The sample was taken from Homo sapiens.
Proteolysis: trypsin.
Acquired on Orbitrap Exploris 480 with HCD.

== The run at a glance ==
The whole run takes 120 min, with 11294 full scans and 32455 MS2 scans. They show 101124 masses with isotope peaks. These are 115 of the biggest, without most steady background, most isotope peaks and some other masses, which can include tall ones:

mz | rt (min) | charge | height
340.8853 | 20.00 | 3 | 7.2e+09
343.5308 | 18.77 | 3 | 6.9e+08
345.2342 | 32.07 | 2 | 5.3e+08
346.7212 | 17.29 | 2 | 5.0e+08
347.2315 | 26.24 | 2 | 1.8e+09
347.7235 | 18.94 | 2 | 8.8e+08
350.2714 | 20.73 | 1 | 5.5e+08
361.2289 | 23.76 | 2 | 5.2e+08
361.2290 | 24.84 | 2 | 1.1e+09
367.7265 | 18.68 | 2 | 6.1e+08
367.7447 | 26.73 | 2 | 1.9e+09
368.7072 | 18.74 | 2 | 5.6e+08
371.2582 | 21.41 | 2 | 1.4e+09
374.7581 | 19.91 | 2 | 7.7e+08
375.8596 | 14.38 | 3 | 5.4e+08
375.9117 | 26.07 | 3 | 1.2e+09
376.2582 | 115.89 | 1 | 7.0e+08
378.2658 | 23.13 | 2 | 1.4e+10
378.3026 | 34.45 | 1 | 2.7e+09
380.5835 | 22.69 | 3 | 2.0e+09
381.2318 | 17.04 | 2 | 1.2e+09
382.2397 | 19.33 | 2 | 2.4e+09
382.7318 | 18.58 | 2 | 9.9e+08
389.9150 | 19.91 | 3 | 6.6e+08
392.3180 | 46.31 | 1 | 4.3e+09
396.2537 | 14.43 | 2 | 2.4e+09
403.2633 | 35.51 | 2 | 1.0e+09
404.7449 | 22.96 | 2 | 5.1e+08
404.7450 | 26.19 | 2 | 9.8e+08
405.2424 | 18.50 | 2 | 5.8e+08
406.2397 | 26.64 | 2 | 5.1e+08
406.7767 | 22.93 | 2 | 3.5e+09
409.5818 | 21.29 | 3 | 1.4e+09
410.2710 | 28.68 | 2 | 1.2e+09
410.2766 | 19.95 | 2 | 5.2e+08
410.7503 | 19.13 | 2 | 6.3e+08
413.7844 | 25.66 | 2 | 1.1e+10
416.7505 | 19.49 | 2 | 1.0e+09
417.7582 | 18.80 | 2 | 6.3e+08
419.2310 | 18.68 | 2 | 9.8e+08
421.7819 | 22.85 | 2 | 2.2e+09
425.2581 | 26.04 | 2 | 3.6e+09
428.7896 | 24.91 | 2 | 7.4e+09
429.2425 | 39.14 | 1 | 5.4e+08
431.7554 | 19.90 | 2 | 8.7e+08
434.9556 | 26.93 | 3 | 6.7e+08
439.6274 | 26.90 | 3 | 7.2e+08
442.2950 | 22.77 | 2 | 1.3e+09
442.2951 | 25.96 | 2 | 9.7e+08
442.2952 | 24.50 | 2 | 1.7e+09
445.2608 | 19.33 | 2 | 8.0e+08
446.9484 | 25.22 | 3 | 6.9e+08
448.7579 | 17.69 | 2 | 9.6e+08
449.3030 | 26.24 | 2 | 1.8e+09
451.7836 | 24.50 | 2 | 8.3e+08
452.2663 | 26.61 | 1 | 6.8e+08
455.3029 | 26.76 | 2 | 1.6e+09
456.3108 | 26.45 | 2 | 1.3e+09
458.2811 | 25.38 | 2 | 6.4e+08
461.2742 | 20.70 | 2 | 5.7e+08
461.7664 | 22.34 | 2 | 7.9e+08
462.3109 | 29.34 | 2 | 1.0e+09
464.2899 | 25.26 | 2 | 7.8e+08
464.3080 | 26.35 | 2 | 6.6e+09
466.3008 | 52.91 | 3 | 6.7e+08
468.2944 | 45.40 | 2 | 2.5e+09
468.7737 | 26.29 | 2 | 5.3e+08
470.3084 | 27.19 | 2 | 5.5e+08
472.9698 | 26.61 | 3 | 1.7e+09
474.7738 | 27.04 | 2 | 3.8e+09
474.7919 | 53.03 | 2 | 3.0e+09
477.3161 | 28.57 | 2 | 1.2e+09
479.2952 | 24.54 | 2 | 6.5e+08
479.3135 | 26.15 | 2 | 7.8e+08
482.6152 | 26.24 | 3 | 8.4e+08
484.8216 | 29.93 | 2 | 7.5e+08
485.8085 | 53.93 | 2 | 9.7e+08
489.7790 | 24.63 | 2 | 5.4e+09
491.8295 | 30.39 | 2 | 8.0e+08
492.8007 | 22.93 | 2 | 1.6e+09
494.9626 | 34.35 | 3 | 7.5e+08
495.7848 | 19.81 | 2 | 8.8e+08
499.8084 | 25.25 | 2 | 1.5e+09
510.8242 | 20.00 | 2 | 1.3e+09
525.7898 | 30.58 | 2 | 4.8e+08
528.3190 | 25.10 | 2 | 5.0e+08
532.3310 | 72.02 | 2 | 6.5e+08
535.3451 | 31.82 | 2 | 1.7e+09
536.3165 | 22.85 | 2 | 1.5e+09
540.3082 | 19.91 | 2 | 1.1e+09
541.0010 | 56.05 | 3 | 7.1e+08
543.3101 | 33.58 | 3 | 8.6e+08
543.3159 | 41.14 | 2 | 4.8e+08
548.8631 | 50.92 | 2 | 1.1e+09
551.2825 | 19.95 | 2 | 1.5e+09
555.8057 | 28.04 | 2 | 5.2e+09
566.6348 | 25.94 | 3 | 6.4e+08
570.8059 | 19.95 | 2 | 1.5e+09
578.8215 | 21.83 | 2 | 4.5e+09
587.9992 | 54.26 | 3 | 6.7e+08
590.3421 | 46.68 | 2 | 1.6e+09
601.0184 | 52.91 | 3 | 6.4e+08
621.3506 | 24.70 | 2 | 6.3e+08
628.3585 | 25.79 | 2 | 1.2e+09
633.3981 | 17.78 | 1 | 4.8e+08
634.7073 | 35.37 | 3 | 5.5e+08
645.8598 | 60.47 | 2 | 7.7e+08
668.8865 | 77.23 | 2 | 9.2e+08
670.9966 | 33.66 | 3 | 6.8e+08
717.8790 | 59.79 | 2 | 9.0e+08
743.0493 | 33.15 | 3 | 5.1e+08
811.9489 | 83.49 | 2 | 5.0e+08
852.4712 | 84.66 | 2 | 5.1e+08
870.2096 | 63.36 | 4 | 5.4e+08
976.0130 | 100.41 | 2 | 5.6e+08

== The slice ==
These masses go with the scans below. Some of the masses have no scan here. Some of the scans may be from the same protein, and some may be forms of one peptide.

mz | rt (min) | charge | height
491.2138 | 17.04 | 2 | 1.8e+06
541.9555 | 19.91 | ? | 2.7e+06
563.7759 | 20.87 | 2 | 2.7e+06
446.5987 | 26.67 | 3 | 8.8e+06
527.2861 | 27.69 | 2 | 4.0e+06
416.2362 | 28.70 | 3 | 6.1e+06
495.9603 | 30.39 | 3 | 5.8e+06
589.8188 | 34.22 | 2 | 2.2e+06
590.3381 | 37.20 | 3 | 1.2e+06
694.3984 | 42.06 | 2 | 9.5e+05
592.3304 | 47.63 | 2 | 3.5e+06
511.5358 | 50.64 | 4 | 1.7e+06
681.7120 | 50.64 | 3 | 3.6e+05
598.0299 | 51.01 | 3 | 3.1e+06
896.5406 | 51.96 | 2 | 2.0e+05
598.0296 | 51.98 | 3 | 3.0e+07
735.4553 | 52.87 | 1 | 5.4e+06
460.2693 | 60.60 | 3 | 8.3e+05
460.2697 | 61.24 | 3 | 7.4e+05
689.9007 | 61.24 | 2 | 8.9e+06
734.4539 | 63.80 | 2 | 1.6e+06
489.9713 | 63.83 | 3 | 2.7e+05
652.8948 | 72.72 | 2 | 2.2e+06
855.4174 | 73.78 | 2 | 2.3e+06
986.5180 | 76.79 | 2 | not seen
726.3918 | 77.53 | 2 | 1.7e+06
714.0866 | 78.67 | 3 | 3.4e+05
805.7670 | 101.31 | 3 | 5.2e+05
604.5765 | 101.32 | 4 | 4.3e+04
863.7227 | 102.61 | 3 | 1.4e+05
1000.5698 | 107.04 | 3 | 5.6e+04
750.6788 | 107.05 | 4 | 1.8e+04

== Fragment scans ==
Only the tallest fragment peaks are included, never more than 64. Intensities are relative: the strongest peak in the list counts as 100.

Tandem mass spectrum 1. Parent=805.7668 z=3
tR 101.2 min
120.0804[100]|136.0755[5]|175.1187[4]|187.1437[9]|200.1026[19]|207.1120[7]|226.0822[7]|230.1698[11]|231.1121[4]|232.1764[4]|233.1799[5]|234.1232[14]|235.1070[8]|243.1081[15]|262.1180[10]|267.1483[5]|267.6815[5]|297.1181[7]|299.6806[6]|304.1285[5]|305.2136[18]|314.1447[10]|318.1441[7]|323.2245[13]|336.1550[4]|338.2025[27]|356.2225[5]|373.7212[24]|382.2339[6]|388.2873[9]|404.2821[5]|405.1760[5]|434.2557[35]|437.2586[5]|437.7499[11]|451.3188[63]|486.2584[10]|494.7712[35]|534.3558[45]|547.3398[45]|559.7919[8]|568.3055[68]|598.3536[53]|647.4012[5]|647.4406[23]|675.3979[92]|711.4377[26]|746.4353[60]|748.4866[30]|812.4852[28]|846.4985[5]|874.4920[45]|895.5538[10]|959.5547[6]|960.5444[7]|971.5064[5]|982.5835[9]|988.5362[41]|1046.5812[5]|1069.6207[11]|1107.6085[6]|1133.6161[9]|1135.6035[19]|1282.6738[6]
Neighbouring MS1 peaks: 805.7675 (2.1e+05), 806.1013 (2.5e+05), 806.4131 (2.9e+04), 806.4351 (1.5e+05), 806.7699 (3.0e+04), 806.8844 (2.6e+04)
Sequence: (tmtpro)-EIQAQNFFSSFTLM(ox)K(tmtpro) (0.99)
Source protein: N-acetyl-D-glucosamine kinase (NAGK, Q9UJ70)
Peak labels: 120.0804 [Imm-F] | 200.1026 [QA internal] | 207.1120 [FS-CO internal] | 234.1232 [NF-CO internal] | 235.1070 [FS internal] | 243.1081 [QN internal] | 262.1180 [NF internal] | 267.6815 [y2-CH4SO(2+)] | 299.6806 [y2(2+)] | 305.2136 [tag ion] | 314.1447 [AQN internal] | 318.1441 [SFT-H2O internal] | 336.1550 [SFT internal] | 356.2225 [y3(2+)] | 434.2557 [b1] | 451.3188 [y1] | 534.3558 [y2-CH4SO] | 547.3398 [b2] | 598.3536 [y2] | 647.4012 [a3] | 647.4406 [y3-CH4SO] | 675.3979 [b3] | 711.4377 [y3] | 746.4353 [b4] | 748.4866 [y4-CH4SO] | 812.4852 [y4] | 846.4985 [a5] | 874.4920 [b5] | 895.5538 [y5-CH4SO] | 959.5547 [y5] | 960.5444 [a6] | 971.5064 [b6-NH3] | 982.5835 [y6-CH4SO] | 988.5362 [b6] | 1046.5812 [y6] | 1069.6207 [y7-CH4SO] | 1107.6085 [a7] | 1133.6161 [y7] | 1135.6035 [b7] | 1282.6738 [b8]

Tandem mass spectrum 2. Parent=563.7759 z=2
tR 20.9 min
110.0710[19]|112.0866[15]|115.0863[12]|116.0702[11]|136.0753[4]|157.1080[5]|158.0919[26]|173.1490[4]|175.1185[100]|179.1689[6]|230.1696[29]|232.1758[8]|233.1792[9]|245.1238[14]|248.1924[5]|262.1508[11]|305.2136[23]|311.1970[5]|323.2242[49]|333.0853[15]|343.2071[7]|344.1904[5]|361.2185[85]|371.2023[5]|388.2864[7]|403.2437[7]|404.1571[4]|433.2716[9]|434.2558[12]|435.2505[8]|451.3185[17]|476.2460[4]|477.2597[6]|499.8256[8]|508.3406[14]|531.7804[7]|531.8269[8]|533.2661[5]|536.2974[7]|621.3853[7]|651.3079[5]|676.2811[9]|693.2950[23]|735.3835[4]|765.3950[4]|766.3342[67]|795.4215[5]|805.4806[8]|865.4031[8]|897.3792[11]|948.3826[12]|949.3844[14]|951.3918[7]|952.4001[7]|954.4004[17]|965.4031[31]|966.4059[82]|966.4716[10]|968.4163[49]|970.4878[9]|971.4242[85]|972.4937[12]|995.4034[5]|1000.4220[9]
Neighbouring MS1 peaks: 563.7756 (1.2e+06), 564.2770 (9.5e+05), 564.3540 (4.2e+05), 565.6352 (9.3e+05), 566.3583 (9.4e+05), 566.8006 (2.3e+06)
Sequence: (tmtpro)-EC(cam)GDVSR (0.99)
Source protein: Transcription elongation factor A protein-like 3 (TCEAL3, Q969E4) (or a close relative)
Peak labels: 112.0866 [Imm-R-NH3] | 157.1080 [y1-H2O] | 158.0919 [y1-NH3] | 175.1185 [y1] | 245.1238 [y2-NH3] | 262.1508 [y2] | 305.2136 [tag ion] | 333.0853 [C(cam)GD internal] | 343.2071 [y3-H2O] | 344.1904 [y3-NH3] | 361.2185 [y3] | 434.2558 [b1] | 476.2460 [y4] | 533.2661 [y5] | 651.3079 [b3] | 693.2950 [y6] | 766.3342 [b4] | 865.4031 [b5]

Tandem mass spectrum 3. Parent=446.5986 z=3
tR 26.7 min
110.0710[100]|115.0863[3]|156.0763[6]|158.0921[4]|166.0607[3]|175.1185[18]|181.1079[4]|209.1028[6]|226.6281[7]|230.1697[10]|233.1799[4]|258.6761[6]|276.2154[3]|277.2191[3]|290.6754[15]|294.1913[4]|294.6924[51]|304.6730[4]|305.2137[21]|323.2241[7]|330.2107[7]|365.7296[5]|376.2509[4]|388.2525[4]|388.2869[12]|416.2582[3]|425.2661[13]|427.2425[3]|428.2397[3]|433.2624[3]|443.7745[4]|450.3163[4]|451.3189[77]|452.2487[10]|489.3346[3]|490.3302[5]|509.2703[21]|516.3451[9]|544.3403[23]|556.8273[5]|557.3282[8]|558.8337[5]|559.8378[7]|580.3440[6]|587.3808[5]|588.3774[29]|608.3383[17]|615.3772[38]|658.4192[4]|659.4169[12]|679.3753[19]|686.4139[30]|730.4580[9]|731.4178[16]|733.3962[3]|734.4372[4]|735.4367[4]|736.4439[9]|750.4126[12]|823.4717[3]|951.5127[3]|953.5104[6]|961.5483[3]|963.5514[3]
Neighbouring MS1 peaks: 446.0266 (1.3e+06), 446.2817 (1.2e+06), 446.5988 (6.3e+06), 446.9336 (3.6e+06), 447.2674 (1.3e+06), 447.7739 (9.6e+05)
Sequence: (tmtpro)-M(ox)GVAAHK(tmtpro) (0.99)
Source protein: Protein S100-A8 (S100A8, P05109)
Peak labels: 110.0710 [Imm-H] | 181.1079 [AH-CO internal] | 209.1028 [AH internal] | 294.6924 [y2(2+)] | 305.2137 [tag ion] | 330.2107 [y3(2+)] | 365.7296 [y4(2+)] | 425.2661 [prec-CH4SO(3+)] | 443.7745 [y6(2+)] | 451.3189 [y1] | 452.2487 [b1] | 509.2703 [b2] | 544.3403 [b3-CH4SO] | 580.3440 [a3] | 588.3774 [y2] | 608.3383 [b3] | 615.3772 [b4-CH4SO] | 659.4169 [y3] | 679.3753 [b4] | 686.4139 [b5-CH4SO] | 730.4580 [y4] | 750.4126 [b5] | 823.4717 [b6-CH4SO]

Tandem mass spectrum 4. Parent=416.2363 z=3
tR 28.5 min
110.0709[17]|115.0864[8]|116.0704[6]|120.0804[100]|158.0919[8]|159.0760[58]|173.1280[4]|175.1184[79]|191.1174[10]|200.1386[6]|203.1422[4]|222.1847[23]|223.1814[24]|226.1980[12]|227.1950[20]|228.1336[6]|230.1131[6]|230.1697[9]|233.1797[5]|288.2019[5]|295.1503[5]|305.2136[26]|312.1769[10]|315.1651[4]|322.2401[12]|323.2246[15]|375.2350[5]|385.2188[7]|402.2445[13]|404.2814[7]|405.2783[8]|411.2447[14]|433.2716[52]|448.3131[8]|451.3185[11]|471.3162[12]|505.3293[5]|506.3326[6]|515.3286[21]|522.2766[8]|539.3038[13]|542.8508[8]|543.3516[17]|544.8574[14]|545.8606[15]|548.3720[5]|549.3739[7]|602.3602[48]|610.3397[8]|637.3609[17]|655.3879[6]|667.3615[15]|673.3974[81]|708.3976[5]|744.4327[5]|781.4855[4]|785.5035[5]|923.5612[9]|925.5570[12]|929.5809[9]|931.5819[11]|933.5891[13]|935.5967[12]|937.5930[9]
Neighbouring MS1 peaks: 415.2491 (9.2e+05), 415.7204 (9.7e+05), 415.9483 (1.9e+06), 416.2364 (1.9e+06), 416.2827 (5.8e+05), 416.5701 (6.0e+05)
Sequence: (tmtpro)-QFGAQVHR (0.99)
Source protein: N-acylneuraminate cytidylyltransferase (CMAS, Q8NFW8)
Peak labels: 110.0709 [Imm-H] | 120.0804 [Imm-F] | 158.0919 [y1-NH3] | 175.1184 [y1] | 295.1503 [y2-NH3] | 305.2136 [tag ion] | 312.1769 [y2] | 405.2783 [a1] | 411.2447 [y3] | 433.2716 [b1] | 522.2766 [y4-NH3] | 539.3038 [y4] | 610.3397 [y5] | 637.3609 [b3] | 667.3615 [y6] | 708.3976 [b4]

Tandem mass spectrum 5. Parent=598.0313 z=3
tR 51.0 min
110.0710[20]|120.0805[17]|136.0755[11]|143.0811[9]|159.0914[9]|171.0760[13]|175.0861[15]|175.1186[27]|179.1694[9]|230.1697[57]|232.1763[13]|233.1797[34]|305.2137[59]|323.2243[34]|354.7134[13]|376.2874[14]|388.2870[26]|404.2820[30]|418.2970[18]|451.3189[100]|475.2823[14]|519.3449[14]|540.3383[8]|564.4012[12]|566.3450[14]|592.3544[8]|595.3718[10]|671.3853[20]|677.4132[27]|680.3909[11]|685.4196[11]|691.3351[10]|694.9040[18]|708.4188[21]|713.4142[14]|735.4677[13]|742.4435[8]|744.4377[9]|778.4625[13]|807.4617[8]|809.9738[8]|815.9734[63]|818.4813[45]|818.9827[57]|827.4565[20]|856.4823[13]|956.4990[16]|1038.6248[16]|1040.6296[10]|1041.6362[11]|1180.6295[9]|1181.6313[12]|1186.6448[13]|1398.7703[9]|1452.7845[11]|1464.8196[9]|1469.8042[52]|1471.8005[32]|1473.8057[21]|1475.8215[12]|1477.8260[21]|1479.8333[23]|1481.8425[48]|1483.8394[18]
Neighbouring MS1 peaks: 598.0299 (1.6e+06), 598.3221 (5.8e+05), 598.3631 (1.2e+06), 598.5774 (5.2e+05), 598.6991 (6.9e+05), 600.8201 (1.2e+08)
Sequence: (tmtpro)-VK(tmtpro)ENFDK(tmtpro) (0.99)
Source protein: Retinol-binding protein 4 (RBP4, P02753) (or a close relative)
Peak labels: 120.0805 [Imm-F] | 305.2137 [tag ion] | 376.2874 [a1] | 404.2820 [b1] | 451.3189 [y1] | 540.3383 [b4(2+)] | 566.3450 [y2] | 592.3544 [prec-NH3(3+)] | 671.3853 [b6(2+)] | 694.9040 [y6(2+)] | 713.4142 [y3] | 827.4565 [y4] | 956.4990 [y5]

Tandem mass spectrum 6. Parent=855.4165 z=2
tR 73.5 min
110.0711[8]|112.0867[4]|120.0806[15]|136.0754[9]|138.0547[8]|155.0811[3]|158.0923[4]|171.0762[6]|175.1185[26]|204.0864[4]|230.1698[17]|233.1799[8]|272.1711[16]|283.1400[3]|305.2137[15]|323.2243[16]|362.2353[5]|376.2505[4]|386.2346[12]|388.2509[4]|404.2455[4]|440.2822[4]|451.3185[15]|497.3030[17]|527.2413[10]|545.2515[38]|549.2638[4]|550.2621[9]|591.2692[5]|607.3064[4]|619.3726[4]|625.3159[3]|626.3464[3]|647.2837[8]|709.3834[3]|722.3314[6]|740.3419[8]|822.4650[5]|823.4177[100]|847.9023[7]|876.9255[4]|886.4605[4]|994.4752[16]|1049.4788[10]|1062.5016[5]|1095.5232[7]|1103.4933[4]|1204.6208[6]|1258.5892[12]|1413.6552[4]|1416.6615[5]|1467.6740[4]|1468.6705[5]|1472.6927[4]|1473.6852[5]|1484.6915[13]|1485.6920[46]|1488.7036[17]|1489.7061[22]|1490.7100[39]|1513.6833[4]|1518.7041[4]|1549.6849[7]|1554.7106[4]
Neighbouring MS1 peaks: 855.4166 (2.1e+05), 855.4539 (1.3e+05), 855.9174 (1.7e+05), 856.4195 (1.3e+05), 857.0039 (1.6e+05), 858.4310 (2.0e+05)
Sequence: (tmtpro)-M(ox)YTGLC(cam)NFVER (0.90)
Source protein: Metalloproteinase inhibitor 3 (TIMP3, P35625)
Peak labels: 112.0867 [Imm-R-NH3] | 120.0806 [Imm-F] | 136.0754 [Imm-Y] | 158.0923 [y1-NH3] | 175.1185 [y1] | 305.2137 [tag ion] | 709.3834 [b4-CH4SO] | 822.4650 [b5-CH4SO] | 823.4177 [prec-CH4SO(2+)] | 886.4605 [b5] | 994.4752 [y8] | 1095.5232 [y9] | 1258.5892 [y10]

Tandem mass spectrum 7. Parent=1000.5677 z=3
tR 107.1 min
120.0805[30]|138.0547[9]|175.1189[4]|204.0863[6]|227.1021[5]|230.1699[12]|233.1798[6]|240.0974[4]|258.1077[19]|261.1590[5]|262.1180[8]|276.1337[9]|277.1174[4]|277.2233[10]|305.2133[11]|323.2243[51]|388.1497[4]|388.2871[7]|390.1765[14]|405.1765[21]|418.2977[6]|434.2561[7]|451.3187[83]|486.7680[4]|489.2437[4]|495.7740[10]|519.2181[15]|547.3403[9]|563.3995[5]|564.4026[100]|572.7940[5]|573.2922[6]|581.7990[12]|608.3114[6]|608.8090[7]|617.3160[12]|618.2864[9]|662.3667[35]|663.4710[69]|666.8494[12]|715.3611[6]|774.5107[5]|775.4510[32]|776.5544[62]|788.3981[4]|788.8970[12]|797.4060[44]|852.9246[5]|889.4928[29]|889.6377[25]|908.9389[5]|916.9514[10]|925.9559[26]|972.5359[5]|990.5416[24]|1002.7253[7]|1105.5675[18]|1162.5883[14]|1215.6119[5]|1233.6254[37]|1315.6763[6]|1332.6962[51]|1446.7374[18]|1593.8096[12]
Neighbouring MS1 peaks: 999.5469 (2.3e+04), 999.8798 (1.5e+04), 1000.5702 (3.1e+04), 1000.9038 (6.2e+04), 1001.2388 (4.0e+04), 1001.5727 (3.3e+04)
Sequence: (tmtpro)-ELDINTDGAVNFQEFLILVIK(tmtpro) (0.99)
Source protein: Protein S100-A8 (S100A8, P05109)
Peak labels: 120.0805 [Imm-F] | 240.0974 [QE-H2O internal] | 258.1077 [QE internal] | 261.1590 [FL internal] | 262.1180 [NF internal] | 276.1337 [FQ internal] | 277.1174 [EF internal] | 305.2133 [tag ion] | 390.1765 [NFQ internal] | 405.1765 [FQE internal] | 434.2561 [b1] | 451.3187 [y1] | 489.2437 [VNFQ internal] | 519.2181 [NFQE internal] | 547.3403 [b2] | 564.4026 [y2] | 662.3667 [b3] | 663.4710 [y3] | 775.4510 [b4] | 776.5544 [y4] | 889.4928 [b5] | 889.6377 [y5] | 972.5359 [b6-H2O] | 990.5416 [b6] | 1002.7253 [y6] | 1105.5675 [b7] | 1162.5883 [b8] | 1215.6119 [b9-H2O] | 1233.6254 [b9] | 1315.6763 [b10-NH3] | 1332.6962 [b10] | 1446.7374 [b11] | 1593.8096 [b12]

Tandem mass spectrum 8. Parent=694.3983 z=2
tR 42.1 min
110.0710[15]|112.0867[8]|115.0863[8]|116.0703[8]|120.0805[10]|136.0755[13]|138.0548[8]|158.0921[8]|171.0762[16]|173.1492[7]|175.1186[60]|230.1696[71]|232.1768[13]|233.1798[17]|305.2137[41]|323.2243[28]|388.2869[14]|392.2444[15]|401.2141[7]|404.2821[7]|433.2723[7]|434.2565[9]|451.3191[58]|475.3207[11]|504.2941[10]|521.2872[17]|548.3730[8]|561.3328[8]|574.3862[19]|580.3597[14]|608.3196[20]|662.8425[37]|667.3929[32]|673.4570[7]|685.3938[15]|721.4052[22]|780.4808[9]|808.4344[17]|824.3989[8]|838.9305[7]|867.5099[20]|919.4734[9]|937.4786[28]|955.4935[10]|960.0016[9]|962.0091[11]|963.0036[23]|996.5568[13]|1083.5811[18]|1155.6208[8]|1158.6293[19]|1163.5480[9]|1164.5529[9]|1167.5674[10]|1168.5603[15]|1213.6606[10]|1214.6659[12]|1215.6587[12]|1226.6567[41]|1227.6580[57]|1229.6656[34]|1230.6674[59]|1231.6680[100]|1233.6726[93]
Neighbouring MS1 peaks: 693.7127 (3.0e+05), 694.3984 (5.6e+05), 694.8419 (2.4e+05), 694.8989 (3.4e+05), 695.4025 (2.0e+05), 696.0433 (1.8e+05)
Sequence: (tmtpro)-SESLSEK(tmtpro) (0.99)
Source protein: Synaptopodin-2 (SYNPO2, Q9UMS6)
Peak labels: 305.2137 [tag ion] | 392.2444 [b1] | 434.2565 [y5(2+)] | 451.3191 [y1] | 521.2872 [b2] | 580.3597 [y2] | 608.3196 [b3] | 667.3929 [y3] | 685.3938 [prec-H2O(2+)] | 721.4052 [b4] | 780.4808 [y4] | 808.4344 [b5] | 867.5099 [y5] | 919.4734 [b6-H2O] | 937.4786 [b6] | 996.5568 [y6]

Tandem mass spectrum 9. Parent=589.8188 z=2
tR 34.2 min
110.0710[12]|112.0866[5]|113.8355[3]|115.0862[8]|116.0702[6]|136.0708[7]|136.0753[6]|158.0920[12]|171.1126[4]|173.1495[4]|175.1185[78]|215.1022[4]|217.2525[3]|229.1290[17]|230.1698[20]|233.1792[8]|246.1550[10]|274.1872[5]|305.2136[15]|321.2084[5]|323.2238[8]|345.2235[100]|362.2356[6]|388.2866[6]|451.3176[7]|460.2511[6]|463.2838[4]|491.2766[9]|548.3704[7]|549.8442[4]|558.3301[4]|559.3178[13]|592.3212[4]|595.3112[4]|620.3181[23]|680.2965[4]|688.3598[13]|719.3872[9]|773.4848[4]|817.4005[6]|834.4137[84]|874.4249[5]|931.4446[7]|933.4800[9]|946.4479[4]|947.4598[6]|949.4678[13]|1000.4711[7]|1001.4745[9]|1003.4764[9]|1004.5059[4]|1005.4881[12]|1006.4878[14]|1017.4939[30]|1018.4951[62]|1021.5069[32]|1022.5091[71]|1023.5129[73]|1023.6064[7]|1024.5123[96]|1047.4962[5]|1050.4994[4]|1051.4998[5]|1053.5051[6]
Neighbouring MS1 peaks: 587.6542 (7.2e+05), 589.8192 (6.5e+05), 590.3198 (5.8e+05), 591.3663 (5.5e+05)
Sequence: (tmtpro)-GEEVDVAR (0.99)
Source protein: N(G),N(G)-dimethylarginine dimethylaminohydrolase 1 (DDAH1, O94760)
Peak labels: 112.0866 [Imm-R-NH3] | 158.0920 [y1-NH3] | 175.1185 [y1] | 229.1290 [y2-NH3] | 246.1550 [y2] | 305.2136 [tag ion] | 345.2235 [y3] | 362.2356 [b1] | 460.2511 [y4] | 463.2838 [a2] | 491.2766 [b2] | 559.3178 [y5] | 592.3212 [a3] | 620.3181 [b3] | 688.3598 [y6] | 719.3872 [b4] | 817.4005 [y7] | 834.4137 [b5] | 933.4800 [b6]

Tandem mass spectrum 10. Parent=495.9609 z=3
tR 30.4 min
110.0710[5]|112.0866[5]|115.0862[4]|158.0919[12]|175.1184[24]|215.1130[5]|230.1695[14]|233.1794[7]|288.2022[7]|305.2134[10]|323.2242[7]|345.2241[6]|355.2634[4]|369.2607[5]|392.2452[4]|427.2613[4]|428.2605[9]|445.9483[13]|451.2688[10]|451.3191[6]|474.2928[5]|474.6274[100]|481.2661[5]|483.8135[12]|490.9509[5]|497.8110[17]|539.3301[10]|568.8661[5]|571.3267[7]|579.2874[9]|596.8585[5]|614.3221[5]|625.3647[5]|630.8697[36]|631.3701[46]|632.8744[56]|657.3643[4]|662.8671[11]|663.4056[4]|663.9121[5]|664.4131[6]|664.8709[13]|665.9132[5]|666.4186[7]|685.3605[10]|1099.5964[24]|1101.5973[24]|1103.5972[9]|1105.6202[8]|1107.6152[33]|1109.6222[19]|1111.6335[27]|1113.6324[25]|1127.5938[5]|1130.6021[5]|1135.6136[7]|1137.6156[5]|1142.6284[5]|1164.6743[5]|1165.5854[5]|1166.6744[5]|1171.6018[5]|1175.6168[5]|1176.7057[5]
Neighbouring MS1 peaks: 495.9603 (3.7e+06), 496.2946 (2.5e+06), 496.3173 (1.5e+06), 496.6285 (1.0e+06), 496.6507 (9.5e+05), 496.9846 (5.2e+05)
Sequence: (tmtpro)-K(tmtpro)AGEM(ox)LGR (0.90)
Source protein: N-acetyl-D-glucosamine kinase (NAGK, Q9UJ70)
Peak labels: 112.0866 [Imm-R-NH3] | 158.0919 [y1-NH3] | 175.1184 [y1] | 215.1130 [y2-NH3] | 305.2134 [tag ion] | 345.2241 [y3] | 369.2607 [b1(2+)] | 428.2605 [y4-CH4SO] | 474.6274 [prec-CH4SO(3+)] | 497.8110 [b4(2+)] | 571.3267 [b5(2+)] | 614.3221 [y6-CH4SO] | 685.3605 [y7-CH4SO]

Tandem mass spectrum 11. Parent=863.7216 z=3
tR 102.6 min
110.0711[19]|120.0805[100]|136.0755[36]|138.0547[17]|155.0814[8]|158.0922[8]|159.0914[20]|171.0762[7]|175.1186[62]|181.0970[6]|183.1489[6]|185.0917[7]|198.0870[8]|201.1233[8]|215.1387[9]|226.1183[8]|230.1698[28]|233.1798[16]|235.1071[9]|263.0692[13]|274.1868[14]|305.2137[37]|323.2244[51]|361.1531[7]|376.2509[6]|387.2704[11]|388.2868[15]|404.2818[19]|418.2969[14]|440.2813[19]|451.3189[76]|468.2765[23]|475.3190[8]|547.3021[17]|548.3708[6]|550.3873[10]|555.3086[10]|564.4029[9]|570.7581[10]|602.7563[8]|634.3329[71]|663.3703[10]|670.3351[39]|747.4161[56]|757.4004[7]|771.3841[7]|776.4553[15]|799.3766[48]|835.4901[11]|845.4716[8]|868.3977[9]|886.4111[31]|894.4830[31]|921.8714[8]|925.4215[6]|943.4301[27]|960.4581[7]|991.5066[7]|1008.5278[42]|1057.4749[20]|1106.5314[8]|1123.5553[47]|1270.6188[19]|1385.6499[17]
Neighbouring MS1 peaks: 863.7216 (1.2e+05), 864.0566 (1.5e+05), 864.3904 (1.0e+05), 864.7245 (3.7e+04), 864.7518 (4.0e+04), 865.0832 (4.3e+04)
Sequence: (tmtpro)-YSDESGNM(ox)DFDNFISC(cam)LVR (0.99)
Source protein: Calpain small subunit 1 (CAPNS1, P04632)
Peak labels: 120.0805 [Imm-F] | 136.0755 [Imm-Y] | 158.0922 [y1-NH3] | 175.1186 [y1] | 201.1233 [IS internal] | 263.0692 [M(ox)D internal] | 274.1868 [y2] | 305.2137 [tag ion] | 361.1531 [ISC(cam) internal] | 387.2704 [y3] | 440.2813 [a1] | 468.2765 [b1] | 547.3021 [y4] | 555.3086 [b2] | 634.3329 [y5] | 670.3351 [b3] | 747.4161 [y6] | 771.3841 [a4] | 799.3766 [b4] | 868.3977 [b5-H2O] | 886.4111 [b5] | 894.4830 [y7] | 925.4215 [b6-H2O] | 943.4301 [b6] | 991.5066 [y8-NH3] | 1008.5278 [y8] | 1057.4749 [b7] | 1106.5314 [y9-NH3] | 1123.5553 [y9] | 1270.6188 [y10] | 1385.6499 [y11]

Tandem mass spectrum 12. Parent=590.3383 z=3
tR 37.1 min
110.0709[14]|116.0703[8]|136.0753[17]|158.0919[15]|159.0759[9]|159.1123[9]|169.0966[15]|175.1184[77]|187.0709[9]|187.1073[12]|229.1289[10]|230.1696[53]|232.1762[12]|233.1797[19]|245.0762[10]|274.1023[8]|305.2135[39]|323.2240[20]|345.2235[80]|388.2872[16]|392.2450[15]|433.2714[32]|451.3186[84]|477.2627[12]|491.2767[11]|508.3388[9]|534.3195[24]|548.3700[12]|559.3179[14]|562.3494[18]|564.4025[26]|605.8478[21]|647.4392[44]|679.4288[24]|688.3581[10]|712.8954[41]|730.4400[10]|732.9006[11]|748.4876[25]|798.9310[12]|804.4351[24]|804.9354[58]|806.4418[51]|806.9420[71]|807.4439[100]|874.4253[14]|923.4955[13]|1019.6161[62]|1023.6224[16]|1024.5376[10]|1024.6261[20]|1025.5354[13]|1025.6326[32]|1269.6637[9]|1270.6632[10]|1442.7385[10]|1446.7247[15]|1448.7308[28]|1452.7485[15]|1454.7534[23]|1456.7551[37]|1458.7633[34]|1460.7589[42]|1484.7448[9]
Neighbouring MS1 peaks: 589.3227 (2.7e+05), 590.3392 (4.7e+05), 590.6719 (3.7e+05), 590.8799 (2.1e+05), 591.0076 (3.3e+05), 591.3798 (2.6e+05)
Relative to scan 9, the neutral mass is about 590.37 Da heavier. The peaks in common include that scan's y1, y3, y5 and y6.
Sequence: (tmtpro)-SAK(tmtpro)GEEVDVAR (0.99)
Source protein: N(G),N(G)-dimethylarginine dimethylaminohydrolase 1 (DDAH1, O94760)
Peak labels: 158.0919 [y1-NH3] | 175.1184 [y1] | 229.1289 [y2-NH3] | 305.2135 [tag ion] | 345.2235 [y3] | 392.2450 [b1] | 559.3179 [y5] | 605.8478 [b6(2+)] | 688.3581 [y6] | 712.8954 [b8(2+)] | 874.4253 [y8]

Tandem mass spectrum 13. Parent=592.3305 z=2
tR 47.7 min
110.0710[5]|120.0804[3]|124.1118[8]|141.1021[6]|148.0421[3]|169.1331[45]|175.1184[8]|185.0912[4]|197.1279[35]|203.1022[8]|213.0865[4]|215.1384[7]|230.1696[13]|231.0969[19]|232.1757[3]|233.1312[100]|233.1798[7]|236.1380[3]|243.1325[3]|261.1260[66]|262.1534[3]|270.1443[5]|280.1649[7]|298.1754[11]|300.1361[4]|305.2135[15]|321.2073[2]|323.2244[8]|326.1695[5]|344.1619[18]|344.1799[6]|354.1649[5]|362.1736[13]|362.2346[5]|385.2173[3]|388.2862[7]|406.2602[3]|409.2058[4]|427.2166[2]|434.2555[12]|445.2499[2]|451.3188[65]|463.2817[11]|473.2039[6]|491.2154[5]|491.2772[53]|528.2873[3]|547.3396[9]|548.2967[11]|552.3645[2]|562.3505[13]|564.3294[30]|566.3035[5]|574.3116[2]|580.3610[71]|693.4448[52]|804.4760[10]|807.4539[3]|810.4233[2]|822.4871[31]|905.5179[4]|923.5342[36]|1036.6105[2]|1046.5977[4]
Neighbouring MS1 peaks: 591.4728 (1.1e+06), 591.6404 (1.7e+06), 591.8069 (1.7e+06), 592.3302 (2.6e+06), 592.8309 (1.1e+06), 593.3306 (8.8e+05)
Sequence: M(ox)LTELEK(tmtpro) (0.99)
Source protein: Protein S100-A8 (S100A8, P05109)
Peak labels: 197.1279 [b2-CH4SO] | 203.1022 [TE-CO internal] | 213.0865 [TE-H2O internal] | 215.1384 [LT internal] | 231.0969 [TE internal] | 233.1312 [a2] | 243.1325 [EL internal] | 261.1260 [b2] | 298.1754 [b3-CH4SO] | 305.2135 [tag ion] | 326.1695 [LTE-H2O internal] | 344.1619 [b3-H2O] | 344.1799 [LTE internal] | 362.1736 [b3] | 427.2166 [b4-CH4SO] | 451.3188 [y1] | 473.2039 [b4-H2O] | 491.2154 [b4] | 562.3505 [y2-H2O] | 580.3610 [y2] | 693.4448 [y3] | 804.4760 [y4-H2O] | 822.4871 [y4] | 905.5179 [y5-H2O] | 923.5342 [y5] | 1036.6105 [y6]

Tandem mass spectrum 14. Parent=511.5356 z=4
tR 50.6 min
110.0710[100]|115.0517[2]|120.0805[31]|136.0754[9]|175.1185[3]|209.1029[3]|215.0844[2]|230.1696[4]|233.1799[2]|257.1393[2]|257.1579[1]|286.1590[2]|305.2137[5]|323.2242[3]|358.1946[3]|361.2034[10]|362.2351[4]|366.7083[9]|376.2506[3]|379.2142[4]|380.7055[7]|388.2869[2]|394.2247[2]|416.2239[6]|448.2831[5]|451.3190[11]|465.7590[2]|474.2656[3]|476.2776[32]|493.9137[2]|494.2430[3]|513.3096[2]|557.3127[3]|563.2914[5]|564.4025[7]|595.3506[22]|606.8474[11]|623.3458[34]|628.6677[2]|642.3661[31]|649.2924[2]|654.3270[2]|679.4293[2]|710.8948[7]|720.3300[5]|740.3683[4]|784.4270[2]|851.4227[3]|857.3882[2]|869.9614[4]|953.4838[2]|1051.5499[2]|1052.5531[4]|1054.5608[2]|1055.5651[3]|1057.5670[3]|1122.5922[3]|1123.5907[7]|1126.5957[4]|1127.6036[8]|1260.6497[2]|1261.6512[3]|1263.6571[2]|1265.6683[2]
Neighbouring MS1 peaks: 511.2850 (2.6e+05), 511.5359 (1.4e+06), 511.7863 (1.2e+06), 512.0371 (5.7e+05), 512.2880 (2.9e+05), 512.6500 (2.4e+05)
Sequence: (tmtpro)-GNFHAVYRDDLK(tmtpro) (0.99)
Source protein: Protein S100-A8 (S100A8, P05109)
Peak labels: 110.0710 [Imm-H] | 120.0805 [Imm-F] | 136.0754 [Imm-Y] | 209.1029 [HA internal] | 305.2137 [tag ion] | 362.2351 [b1] | 380.7055 [b4(2+)] | 416.2239 [b5(2+)] | 448.2831 [a2] | 451.3190 [y1] | 465.7590 [b6(2+)] | 474.2656 [y9(3+)] | 476.2776 [b2] | 493.9137 [b10(3+)] | 557.3127 [y6(2+)] | 564.4025 [y2] | 595.3506 [a3] | 606.8474 [y7(2+)] | 623.3458 [b3] | 642.3661 [y8(2+)] | 679.4293 [y3] | 710.8948 [y9(2+)] | 740.3683 [b10(2+)] | 784.4270 [y10(2+)]

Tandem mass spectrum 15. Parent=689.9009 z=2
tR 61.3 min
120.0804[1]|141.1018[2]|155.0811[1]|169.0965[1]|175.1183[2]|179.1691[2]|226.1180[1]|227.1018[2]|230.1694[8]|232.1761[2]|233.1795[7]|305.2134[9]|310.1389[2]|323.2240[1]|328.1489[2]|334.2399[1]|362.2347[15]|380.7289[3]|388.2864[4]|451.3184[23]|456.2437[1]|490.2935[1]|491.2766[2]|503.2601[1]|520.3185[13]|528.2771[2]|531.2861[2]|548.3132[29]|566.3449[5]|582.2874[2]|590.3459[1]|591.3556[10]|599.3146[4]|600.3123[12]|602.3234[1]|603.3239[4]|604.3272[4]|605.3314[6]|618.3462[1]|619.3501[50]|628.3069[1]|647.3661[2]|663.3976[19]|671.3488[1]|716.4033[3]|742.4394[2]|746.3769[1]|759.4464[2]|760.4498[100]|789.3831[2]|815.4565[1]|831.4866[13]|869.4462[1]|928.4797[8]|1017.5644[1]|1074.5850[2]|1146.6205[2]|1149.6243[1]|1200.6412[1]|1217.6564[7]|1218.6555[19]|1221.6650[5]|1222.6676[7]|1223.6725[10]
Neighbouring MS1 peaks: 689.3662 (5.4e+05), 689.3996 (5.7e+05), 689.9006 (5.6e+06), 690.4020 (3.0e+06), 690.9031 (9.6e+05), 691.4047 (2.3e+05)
Sequence: (tmtpro)-GWAPPDK(tmtpro) (0.99)
Source protein: Metalloproteinase inhibitor 3 (TIMP3, P35625)
Peak labels: 141.1018 [AP-CO internal] | 169.0965 [AP internal] | 305.2134 [tag ion] | 310.1389 [PPD internal] | 334.2399 [a1] | 362.2347 [b1] | 380.7289 [y4(2+)] | 451.3184 [y1] | 520.3185 [a2] | 548.3132 [b2] | 566.3449 [y2] | 591.3556 [a3] | 619.3501 [b3] | 663.3976 [y3] | 716.4033 [b4] | 742.4394 [y4-H2O] | 760.4498 [y4] | 831.4866 [y5] | 928.4797 [b6] | 1017.5644 [y6]

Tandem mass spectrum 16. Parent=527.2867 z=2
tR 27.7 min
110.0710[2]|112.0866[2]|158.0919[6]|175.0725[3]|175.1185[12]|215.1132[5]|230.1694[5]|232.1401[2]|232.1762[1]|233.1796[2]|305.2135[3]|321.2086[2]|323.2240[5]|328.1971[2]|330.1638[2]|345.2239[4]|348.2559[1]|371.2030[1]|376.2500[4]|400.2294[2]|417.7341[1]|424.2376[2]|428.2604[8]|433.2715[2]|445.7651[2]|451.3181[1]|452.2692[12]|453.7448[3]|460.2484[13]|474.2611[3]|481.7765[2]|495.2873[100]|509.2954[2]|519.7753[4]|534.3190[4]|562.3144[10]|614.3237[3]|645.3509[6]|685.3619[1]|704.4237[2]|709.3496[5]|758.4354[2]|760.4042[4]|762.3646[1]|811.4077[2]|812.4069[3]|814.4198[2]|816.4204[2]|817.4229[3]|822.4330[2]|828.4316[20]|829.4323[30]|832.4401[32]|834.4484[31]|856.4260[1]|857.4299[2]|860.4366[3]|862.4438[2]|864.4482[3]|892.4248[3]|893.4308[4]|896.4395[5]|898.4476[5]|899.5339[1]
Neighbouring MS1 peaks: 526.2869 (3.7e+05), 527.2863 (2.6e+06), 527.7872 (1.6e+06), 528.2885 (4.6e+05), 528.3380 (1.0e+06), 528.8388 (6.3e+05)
Sequence: (tmtpro)-AGEM(ox)LGR (0.90)
Source protein: N-acetyl-D-glucosamine kinase (NAGK, Q9UJ70)
Peak labels: 112.0866 [Imm-R-NH3] | 158.0919 [y1-NH3] | 175.1185 [y1] | 215.1132 [y2-NH3] | 232.1401 [y2] | 305.2135 [tag ion] | 328.1971 [y3-NH3] | 345.2239 [y3] | 348.2559 [a1] | 376.2500 [b1] | 428.2604 [y4-CH4SO] | 433.2715 [b2] | 495.2873 [prec-CH4SO(2+)] | 534.3190 [a3] | 562.3144 [b3] | 614.3237 [y6-CH4SO] | 645.3509 [b4-CH4SO] | 709.3496 [b4] | 758.4354 [b5-CH4SO] | 822.4330 [b5]

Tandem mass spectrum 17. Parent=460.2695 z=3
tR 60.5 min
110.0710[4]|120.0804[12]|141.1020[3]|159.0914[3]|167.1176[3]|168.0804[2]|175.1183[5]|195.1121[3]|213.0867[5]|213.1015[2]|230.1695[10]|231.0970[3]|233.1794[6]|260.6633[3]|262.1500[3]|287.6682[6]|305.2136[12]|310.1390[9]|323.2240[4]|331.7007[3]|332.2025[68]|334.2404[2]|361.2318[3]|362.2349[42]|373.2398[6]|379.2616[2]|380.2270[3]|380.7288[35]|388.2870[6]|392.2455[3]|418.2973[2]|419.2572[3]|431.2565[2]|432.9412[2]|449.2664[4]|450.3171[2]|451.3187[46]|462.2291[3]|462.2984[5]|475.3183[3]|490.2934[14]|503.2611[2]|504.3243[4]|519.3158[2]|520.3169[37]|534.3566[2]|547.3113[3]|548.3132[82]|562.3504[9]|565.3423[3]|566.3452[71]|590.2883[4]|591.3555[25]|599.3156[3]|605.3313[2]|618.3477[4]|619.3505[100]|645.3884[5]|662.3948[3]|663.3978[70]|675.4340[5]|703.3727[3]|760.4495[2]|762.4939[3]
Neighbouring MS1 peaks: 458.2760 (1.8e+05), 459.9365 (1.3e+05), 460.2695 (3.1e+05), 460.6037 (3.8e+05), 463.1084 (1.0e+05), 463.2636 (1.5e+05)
Same neutral mass as scan 15, at another charge. The peaks in common include that scan's b1, b2, b3, y1, y2, y3, y4 and y4(2+).
Sequence: (tmtpro)-GWAPPDK(tmtpro) (0.99)
Source protein: Metalloproteinase inhibitor 3 (TIMP3, P35625)
Peak labels: 159.0914 [Imm-W] | 167.1176 [PP-CO internal] | 195.1121 [PP internal] | 213.0867 [PD internal] | 305.2136 [tag ion] | 310.1390 [PPD internal] | 332.2025 [y3(2+)] | 334.2404 [a1] | 362.2349 [b1] | 380.7288 [y4(2+)] | 451.3187 [y1] | 520.3169 [a2] | 548.3132 [b2] | 566.3452 [y2] | 591.3555 [a3] | 619.3505 [b3] | 645.3884 [y3-H2O] | 663.3978 [y3] | 760.4495 [y4]

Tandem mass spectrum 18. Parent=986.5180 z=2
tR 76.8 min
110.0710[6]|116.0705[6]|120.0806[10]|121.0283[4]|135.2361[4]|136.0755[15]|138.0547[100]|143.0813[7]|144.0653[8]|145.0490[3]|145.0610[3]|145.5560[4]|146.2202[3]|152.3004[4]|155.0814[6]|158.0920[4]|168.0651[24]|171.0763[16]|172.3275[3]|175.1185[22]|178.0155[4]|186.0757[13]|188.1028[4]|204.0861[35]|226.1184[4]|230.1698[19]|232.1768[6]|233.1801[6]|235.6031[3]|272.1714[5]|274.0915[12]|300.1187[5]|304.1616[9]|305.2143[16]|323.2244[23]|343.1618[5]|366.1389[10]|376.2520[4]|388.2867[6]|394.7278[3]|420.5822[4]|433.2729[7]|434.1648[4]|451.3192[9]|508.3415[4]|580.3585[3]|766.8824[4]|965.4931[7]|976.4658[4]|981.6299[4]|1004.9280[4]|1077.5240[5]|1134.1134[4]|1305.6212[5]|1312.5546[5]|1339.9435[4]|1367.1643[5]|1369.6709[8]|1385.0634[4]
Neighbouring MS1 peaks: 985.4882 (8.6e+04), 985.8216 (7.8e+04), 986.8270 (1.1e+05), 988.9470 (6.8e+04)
Sequence: not identified

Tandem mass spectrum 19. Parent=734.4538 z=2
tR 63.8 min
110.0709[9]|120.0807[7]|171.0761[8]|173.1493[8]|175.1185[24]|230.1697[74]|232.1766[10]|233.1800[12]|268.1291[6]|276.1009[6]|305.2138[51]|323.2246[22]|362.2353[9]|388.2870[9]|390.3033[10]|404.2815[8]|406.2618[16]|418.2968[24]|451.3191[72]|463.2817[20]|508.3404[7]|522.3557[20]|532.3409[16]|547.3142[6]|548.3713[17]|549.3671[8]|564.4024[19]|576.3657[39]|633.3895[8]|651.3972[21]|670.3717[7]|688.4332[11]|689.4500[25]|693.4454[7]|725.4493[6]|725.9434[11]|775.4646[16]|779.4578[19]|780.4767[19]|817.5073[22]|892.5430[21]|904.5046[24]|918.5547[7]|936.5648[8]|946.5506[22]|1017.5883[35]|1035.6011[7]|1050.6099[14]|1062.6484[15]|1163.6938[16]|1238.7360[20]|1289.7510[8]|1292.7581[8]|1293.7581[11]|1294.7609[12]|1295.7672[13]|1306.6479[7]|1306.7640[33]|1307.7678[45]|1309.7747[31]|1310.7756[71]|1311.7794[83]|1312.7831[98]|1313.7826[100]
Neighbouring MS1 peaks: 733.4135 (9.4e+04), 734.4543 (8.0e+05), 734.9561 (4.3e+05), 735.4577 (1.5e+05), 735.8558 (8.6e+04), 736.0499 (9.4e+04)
Sequence: (tmtpro)-TGILQEAK(tmtpro) (0.99)
Source protein: Synaptopodin-2 (SYNPO2, Q9UMS6)
Peak labels: 305.2138 [tag ion] | 406.2618 [b1] | 451.3191 [y1] | 463.2817 [b2] | 522.3557 [y2] | 548.3713 [a3] | 576.3657 [b3] | 633.3895 [y3-H2O] | 651.3972 [y3] | 689.4500 [b4] | 725.4493 [prec-H2O(2+)] | 725.9434 [prec-NH3(2+)] | 779.4578 [y4] | 817.5073 [b5] | 892.5430 [y5] | 918.5547 [a6] | 946.5506 [b6] | 1017.5883 [b7] | 1062.6484 [y7]

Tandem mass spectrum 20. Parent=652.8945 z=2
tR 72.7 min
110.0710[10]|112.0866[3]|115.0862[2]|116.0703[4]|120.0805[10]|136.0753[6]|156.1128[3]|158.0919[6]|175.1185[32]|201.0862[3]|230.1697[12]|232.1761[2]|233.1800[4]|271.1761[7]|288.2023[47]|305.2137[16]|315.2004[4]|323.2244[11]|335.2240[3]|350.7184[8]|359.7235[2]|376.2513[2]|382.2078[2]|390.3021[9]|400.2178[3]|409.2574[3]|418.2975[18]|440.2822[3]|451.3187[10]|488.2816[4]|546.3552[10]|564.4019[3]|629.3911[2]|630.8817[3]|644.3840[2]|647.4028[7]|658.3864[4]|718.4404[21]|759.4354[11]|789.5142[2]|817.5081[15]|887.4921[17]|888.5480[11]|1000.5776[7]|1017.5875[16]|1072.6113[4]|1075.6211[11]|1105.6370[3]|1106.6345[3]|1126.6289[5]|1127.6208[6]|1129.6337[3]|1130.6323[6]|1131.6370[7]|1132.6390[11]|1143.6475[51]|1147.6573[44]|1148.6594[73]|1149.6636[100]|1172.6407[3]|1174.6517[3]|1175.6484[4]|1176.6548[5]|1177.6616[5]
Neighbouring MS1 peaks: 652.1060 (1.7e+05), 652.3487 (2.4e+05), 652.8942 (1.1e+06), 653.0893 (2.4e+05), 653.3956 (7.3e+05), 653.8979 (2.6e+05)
Sequence: (tmtpro)-LQTAVAELR (0.99)
Source protein: Galactose-3-O-sulfotransferase 4 (GAL3ST4, Q96RP7)
Peak labels: 112.0866 [Imm-R-NH3] | 158.0919 [y1-NH3] | 175.1185 [y1] | 271.1761 [y2-NH3] | 288.2023 [y2] | 305.2137 [tag ion] | 390.3021 [a1] | 400.2178 [y3-NH3] | 418.2975 [b1] | 488.2816 [y4] | 546.3552 [b2] | 629.3911 [b3-H2O] | 644.3840 [prec-NH3(2+)] | 647.4028 [b3] | 658.3864 [y6] | 718.4404 [b4] | 759.4354 [y7] | 789.5142 [a5] | 817.5081 [b5] | 887.4921 [y8] | 888.5480 [b6] | 1017.5875 [b7]

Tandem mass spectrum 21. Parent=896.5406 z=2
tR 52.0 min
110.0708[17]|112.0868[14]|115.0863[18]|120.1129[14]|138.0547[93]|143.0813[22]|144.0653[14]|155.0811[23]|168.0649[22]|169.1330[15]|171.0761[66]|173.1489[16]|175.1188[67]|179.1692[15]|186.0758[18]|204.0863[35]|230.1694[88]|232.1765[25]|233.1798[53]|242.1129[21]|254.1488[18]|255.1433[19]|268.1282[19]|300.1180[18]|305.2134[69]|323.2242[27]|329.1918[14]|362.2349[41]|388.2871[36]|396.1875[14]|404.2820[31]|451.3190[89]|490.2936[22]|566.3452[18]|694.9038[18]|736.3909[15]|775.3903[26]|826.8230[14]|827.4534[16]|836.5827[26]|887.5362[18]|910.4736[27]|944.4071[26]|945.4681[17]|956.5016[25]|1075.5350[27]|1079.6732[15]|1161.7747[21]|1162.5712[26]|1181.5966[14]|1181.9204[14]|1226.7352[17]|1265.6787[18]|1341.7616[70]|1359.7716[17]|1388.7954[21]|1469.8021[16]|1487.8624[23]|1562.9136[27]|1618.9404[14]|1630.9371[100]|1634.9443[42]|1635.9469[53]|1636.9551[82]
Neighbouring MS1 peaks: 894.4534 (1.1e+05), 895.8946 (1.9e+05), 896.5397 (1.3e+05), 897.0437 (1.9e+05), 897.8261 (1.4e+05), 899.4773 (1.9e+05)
Same neutral mass as scan 5, at another charge. Shared peaks include that scan's b1, y1, y2, y4, y5 and y6(2+).
Sequence: (tmtpro)-VK(tmtpro)ENFDK(tmtpro) (0.99)
Source protein: Retinol-binding protein 4 (RBP4, P02753) (or a close relative)
Peak labels: 305.2134 [tag ion] | 404.2820 [b1] | 451.3190 [y1] | 566.3452 [y2] | 694.9038 [y6(2+)] | 827.4534 [y4] | 836.5827 [b2] | 887.5362 [prec-H2O(2+)] | 956.5016 [y5] | 1079.6732 [b4] | 1226.7352 [b5] | 1341.7616 [b6] | 1388.7954 [y6]

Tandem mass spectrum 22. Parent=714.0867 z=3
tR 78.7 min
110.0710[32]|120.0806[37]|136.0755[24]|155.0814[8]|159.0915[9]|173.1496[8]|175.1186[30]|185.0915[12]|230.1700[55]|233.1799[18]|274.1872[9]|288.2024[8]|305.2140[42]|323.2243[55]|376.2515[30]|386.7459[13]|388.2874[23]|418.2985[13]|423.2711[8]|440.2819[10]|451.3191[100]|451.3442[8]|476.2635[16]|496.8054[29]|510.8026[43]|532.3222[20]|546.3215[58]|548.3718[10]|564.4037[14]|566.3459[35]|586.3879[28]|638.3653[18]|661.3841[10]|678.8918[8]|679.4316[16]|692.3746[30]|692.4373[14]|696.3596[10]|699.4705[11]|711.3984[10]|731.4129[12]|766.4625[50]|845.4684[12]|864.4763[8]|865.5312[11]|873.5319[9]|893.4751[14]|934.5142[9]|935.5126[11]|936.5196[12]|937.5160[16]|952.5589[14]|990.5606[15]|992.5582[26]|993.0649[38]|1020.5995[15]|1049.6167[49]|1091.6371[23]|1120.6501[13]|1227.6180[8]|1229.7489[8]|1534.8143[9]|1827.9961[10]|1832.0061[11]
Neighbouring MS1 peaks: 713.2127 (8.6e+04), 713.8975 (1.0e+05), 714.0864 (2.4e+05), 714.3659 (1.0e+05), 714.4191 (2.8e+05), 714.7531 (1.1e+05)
Sequence: none found

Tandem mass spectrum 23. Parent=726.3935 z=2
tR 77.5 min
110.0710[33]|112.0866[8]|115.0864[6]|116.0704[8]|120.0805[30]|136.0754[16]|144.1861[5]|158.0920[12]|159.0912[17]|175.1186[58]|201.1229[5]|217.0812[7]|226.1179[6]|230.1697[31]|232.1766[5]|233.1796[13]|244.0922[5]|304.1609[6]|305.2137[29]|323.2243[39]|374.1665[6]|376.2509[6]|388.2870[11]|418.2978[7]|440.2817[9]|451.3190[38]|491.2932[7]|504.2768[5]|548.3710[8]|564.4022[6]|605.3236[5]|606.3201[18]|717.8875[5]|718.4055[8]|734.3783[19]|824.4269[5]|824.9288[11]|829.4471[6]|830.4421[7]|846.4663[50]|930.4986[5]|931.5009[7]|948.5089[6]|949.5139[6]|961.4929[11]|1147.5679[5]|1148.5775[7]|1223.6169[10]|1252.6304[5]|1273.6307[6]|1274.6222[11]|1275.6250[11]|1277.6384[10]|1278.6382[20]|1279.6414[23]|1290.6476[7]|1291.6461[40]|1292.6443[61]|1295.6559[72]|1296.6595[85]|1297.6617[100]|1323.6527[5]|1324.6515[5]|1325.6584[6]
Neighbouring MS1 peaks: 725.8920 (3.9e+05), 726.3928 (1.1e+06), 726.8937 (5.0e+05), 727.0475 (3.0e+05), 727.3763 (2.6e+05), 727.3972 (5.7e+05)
Sequence: (tmtpro)-WDQLTLSQ(deam)R (0.99)
Source protein: Metalloproteinase inhibitor 3 (TIMP3, P35625)
Peak labels: 112.0866 [Imm-R-NH3] | 158.0920 [y1-NH3] | 159.0912 [Imm-W] | 175.1186 [y1] | 304.1609 [y2] | 305.2137 [tag ion] | 374.1665 [y3-NH3] | 491.2932 [b1] | 504.2768 [y4] | 605.3236 [y5] | 606.3201 [b2] | 718.4055 [y6] | 734.3783 [b3] | 829.4471 [b4-H2O] | 830.4421 [b4-NH3] | 846.4663 [y7] | 930.4986 [b5-H2O] | 948.5089 [b5] | 949.5139 [b5 M+1] | 961.4929 [y8]

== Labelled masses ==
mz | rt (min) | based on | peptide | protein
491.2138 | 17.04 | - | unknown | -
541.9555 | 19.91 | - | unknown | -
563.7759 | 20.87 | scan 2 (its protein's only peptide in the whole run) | (tmtpro)-EC(cam)GDVSR | TCEAL3 (or a close relative) (rests on one peptide)
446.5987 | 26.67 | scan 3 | (tmtpro)-M(ox)GVAAHK(tmtpro) | S100A8
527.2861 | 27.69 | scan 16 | (tmtpro)-AGEM(ox)LGR | NAGK
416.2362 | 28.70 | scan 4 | (tmtpro)-QFGAQVHR | CMAS
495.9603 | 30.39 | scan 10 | (tmtpro)-K(tmtpro)AGEM(ox)LGR | NAGK
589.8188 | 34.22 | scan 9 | (tmtpro)-GEEVDVAR | DDAH1
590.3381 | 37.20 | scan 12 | (tmtpro)-SAK(tmtpro)GEEVDVAR | DDAH1
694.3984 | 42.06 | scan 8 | (tmtpro)-SESLSEK(tmtpro) | SYNPO2
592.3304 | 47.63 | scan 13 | M(ox)LTELEK(tmtpro) | S100A8
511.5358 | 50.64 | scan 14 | (tmtpro)-GNFHAVYRDDLK(tmtpro) | S100A8
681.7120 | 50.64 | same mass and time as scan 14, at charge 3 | (tmtpro)-GNFHAVYRDDLK(tmtpro) | S100A8
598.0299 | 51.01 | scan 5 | (tmtpro)-VK(tmtpro)ENFDK(tmtpro) | RBP4 (or a close relative)
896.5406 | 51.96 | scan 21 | (tmtpro)-VK(tmtpro)ENFDK(tmtpro) | RBP4 (or a close relative)
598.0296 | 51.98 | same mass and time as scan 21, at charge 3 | (tmtpro)-VK(tmtpro)ENFDK(tmtpro) | RBP4 (or a close relative)
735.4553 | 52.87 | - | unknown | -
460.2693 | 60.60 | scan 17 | (tmtpro)-GWAPPDK(tmtpro) | TIMP3
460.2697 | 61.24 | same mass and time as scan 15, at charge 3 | (tmtpro)-GWAPPDK(tmtpro) | TIMP3
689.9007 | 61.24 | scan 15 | (tmtpro)-GWAPPDK(tmtpro) | TIMP3
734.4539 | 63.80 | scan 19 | (tmtpro)-TGILQEAK(tmtpro) | SYNPO2
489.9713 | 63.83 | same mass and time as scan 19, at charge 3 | (tmtpro)-TGILQEAK(tmtpro) | SYNPO2
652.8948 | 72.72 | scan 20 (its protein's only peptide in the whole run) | (tmtpro)-LQTAVAELR | GAL3ST4 (rests on one peptide)
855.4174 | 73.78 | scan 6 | (tmtpro)-M(ox)YTGLC(cam)NFVER | TIMP3
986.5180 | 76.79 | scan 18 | unknown | -
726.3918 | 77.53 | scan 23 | (tmtpro)-WDQLTLSQ(deam)R | TIMP3
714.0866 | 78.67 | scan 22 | unknown | -
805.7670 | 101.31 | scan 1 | (tmtpro)-EIQAQNFFSSFTLM(ox)K(tmtpro) | NAGK
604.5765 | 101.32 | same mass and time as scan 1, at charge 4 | (tmtpro)-EIQAQNFFSSFTLM(ox)K(tmtpro) | NAGK
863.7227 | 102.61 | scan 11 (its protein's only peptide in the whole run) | (tmtpro)-YSDESGNM(ox)DFDNFISC(cam)LVR | CAPNS1 (rests on one peptide)
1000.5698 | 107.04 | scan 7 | (tmtpro)-ELDINTDGAVNFQEFLILVIK(tmtpro) | S100A8
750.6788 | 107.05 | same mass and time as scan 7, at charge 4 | (tmtpro)-ELDINTDGAVNFQEFLILVIK(tmtpro) | S100A8

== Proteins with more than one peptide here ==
- Scans 1, 10 and 16: 3 peptides of N-acetyl-D-glucosamine kinase (NAGK, Q9UJ70). These scans cover residues 237-244 and 292-306 of its 344 residues.
- Scans 3, 7, 13 and 14: 4 peptides of Protein S100-A8 (S100A8, P05109). These scans cover residues 1-7, 24-35 and 57-84 of its 93 residues.
- Scans 6, 15, 17 and 23: 3 peptides of Metalloproteinase inhibitor 3 (TIMP3, P35625). These scans cover residues 113-132 and 197-203 of its 211 residues.
- Scans 8 and 19: 2 peptides of Synaptopodin-2 (SYNPO2, Q9UMS6). These scans cover residues 361-367 and 681-688 of its 1093 residues.
- Scans 9 and 12: 2 peptides of N(G),N(G)-dimethylarginine dimethylaminohydrolase 1 (DDAH1, O94760). These scans cover residues 32-42 of its 285 residues.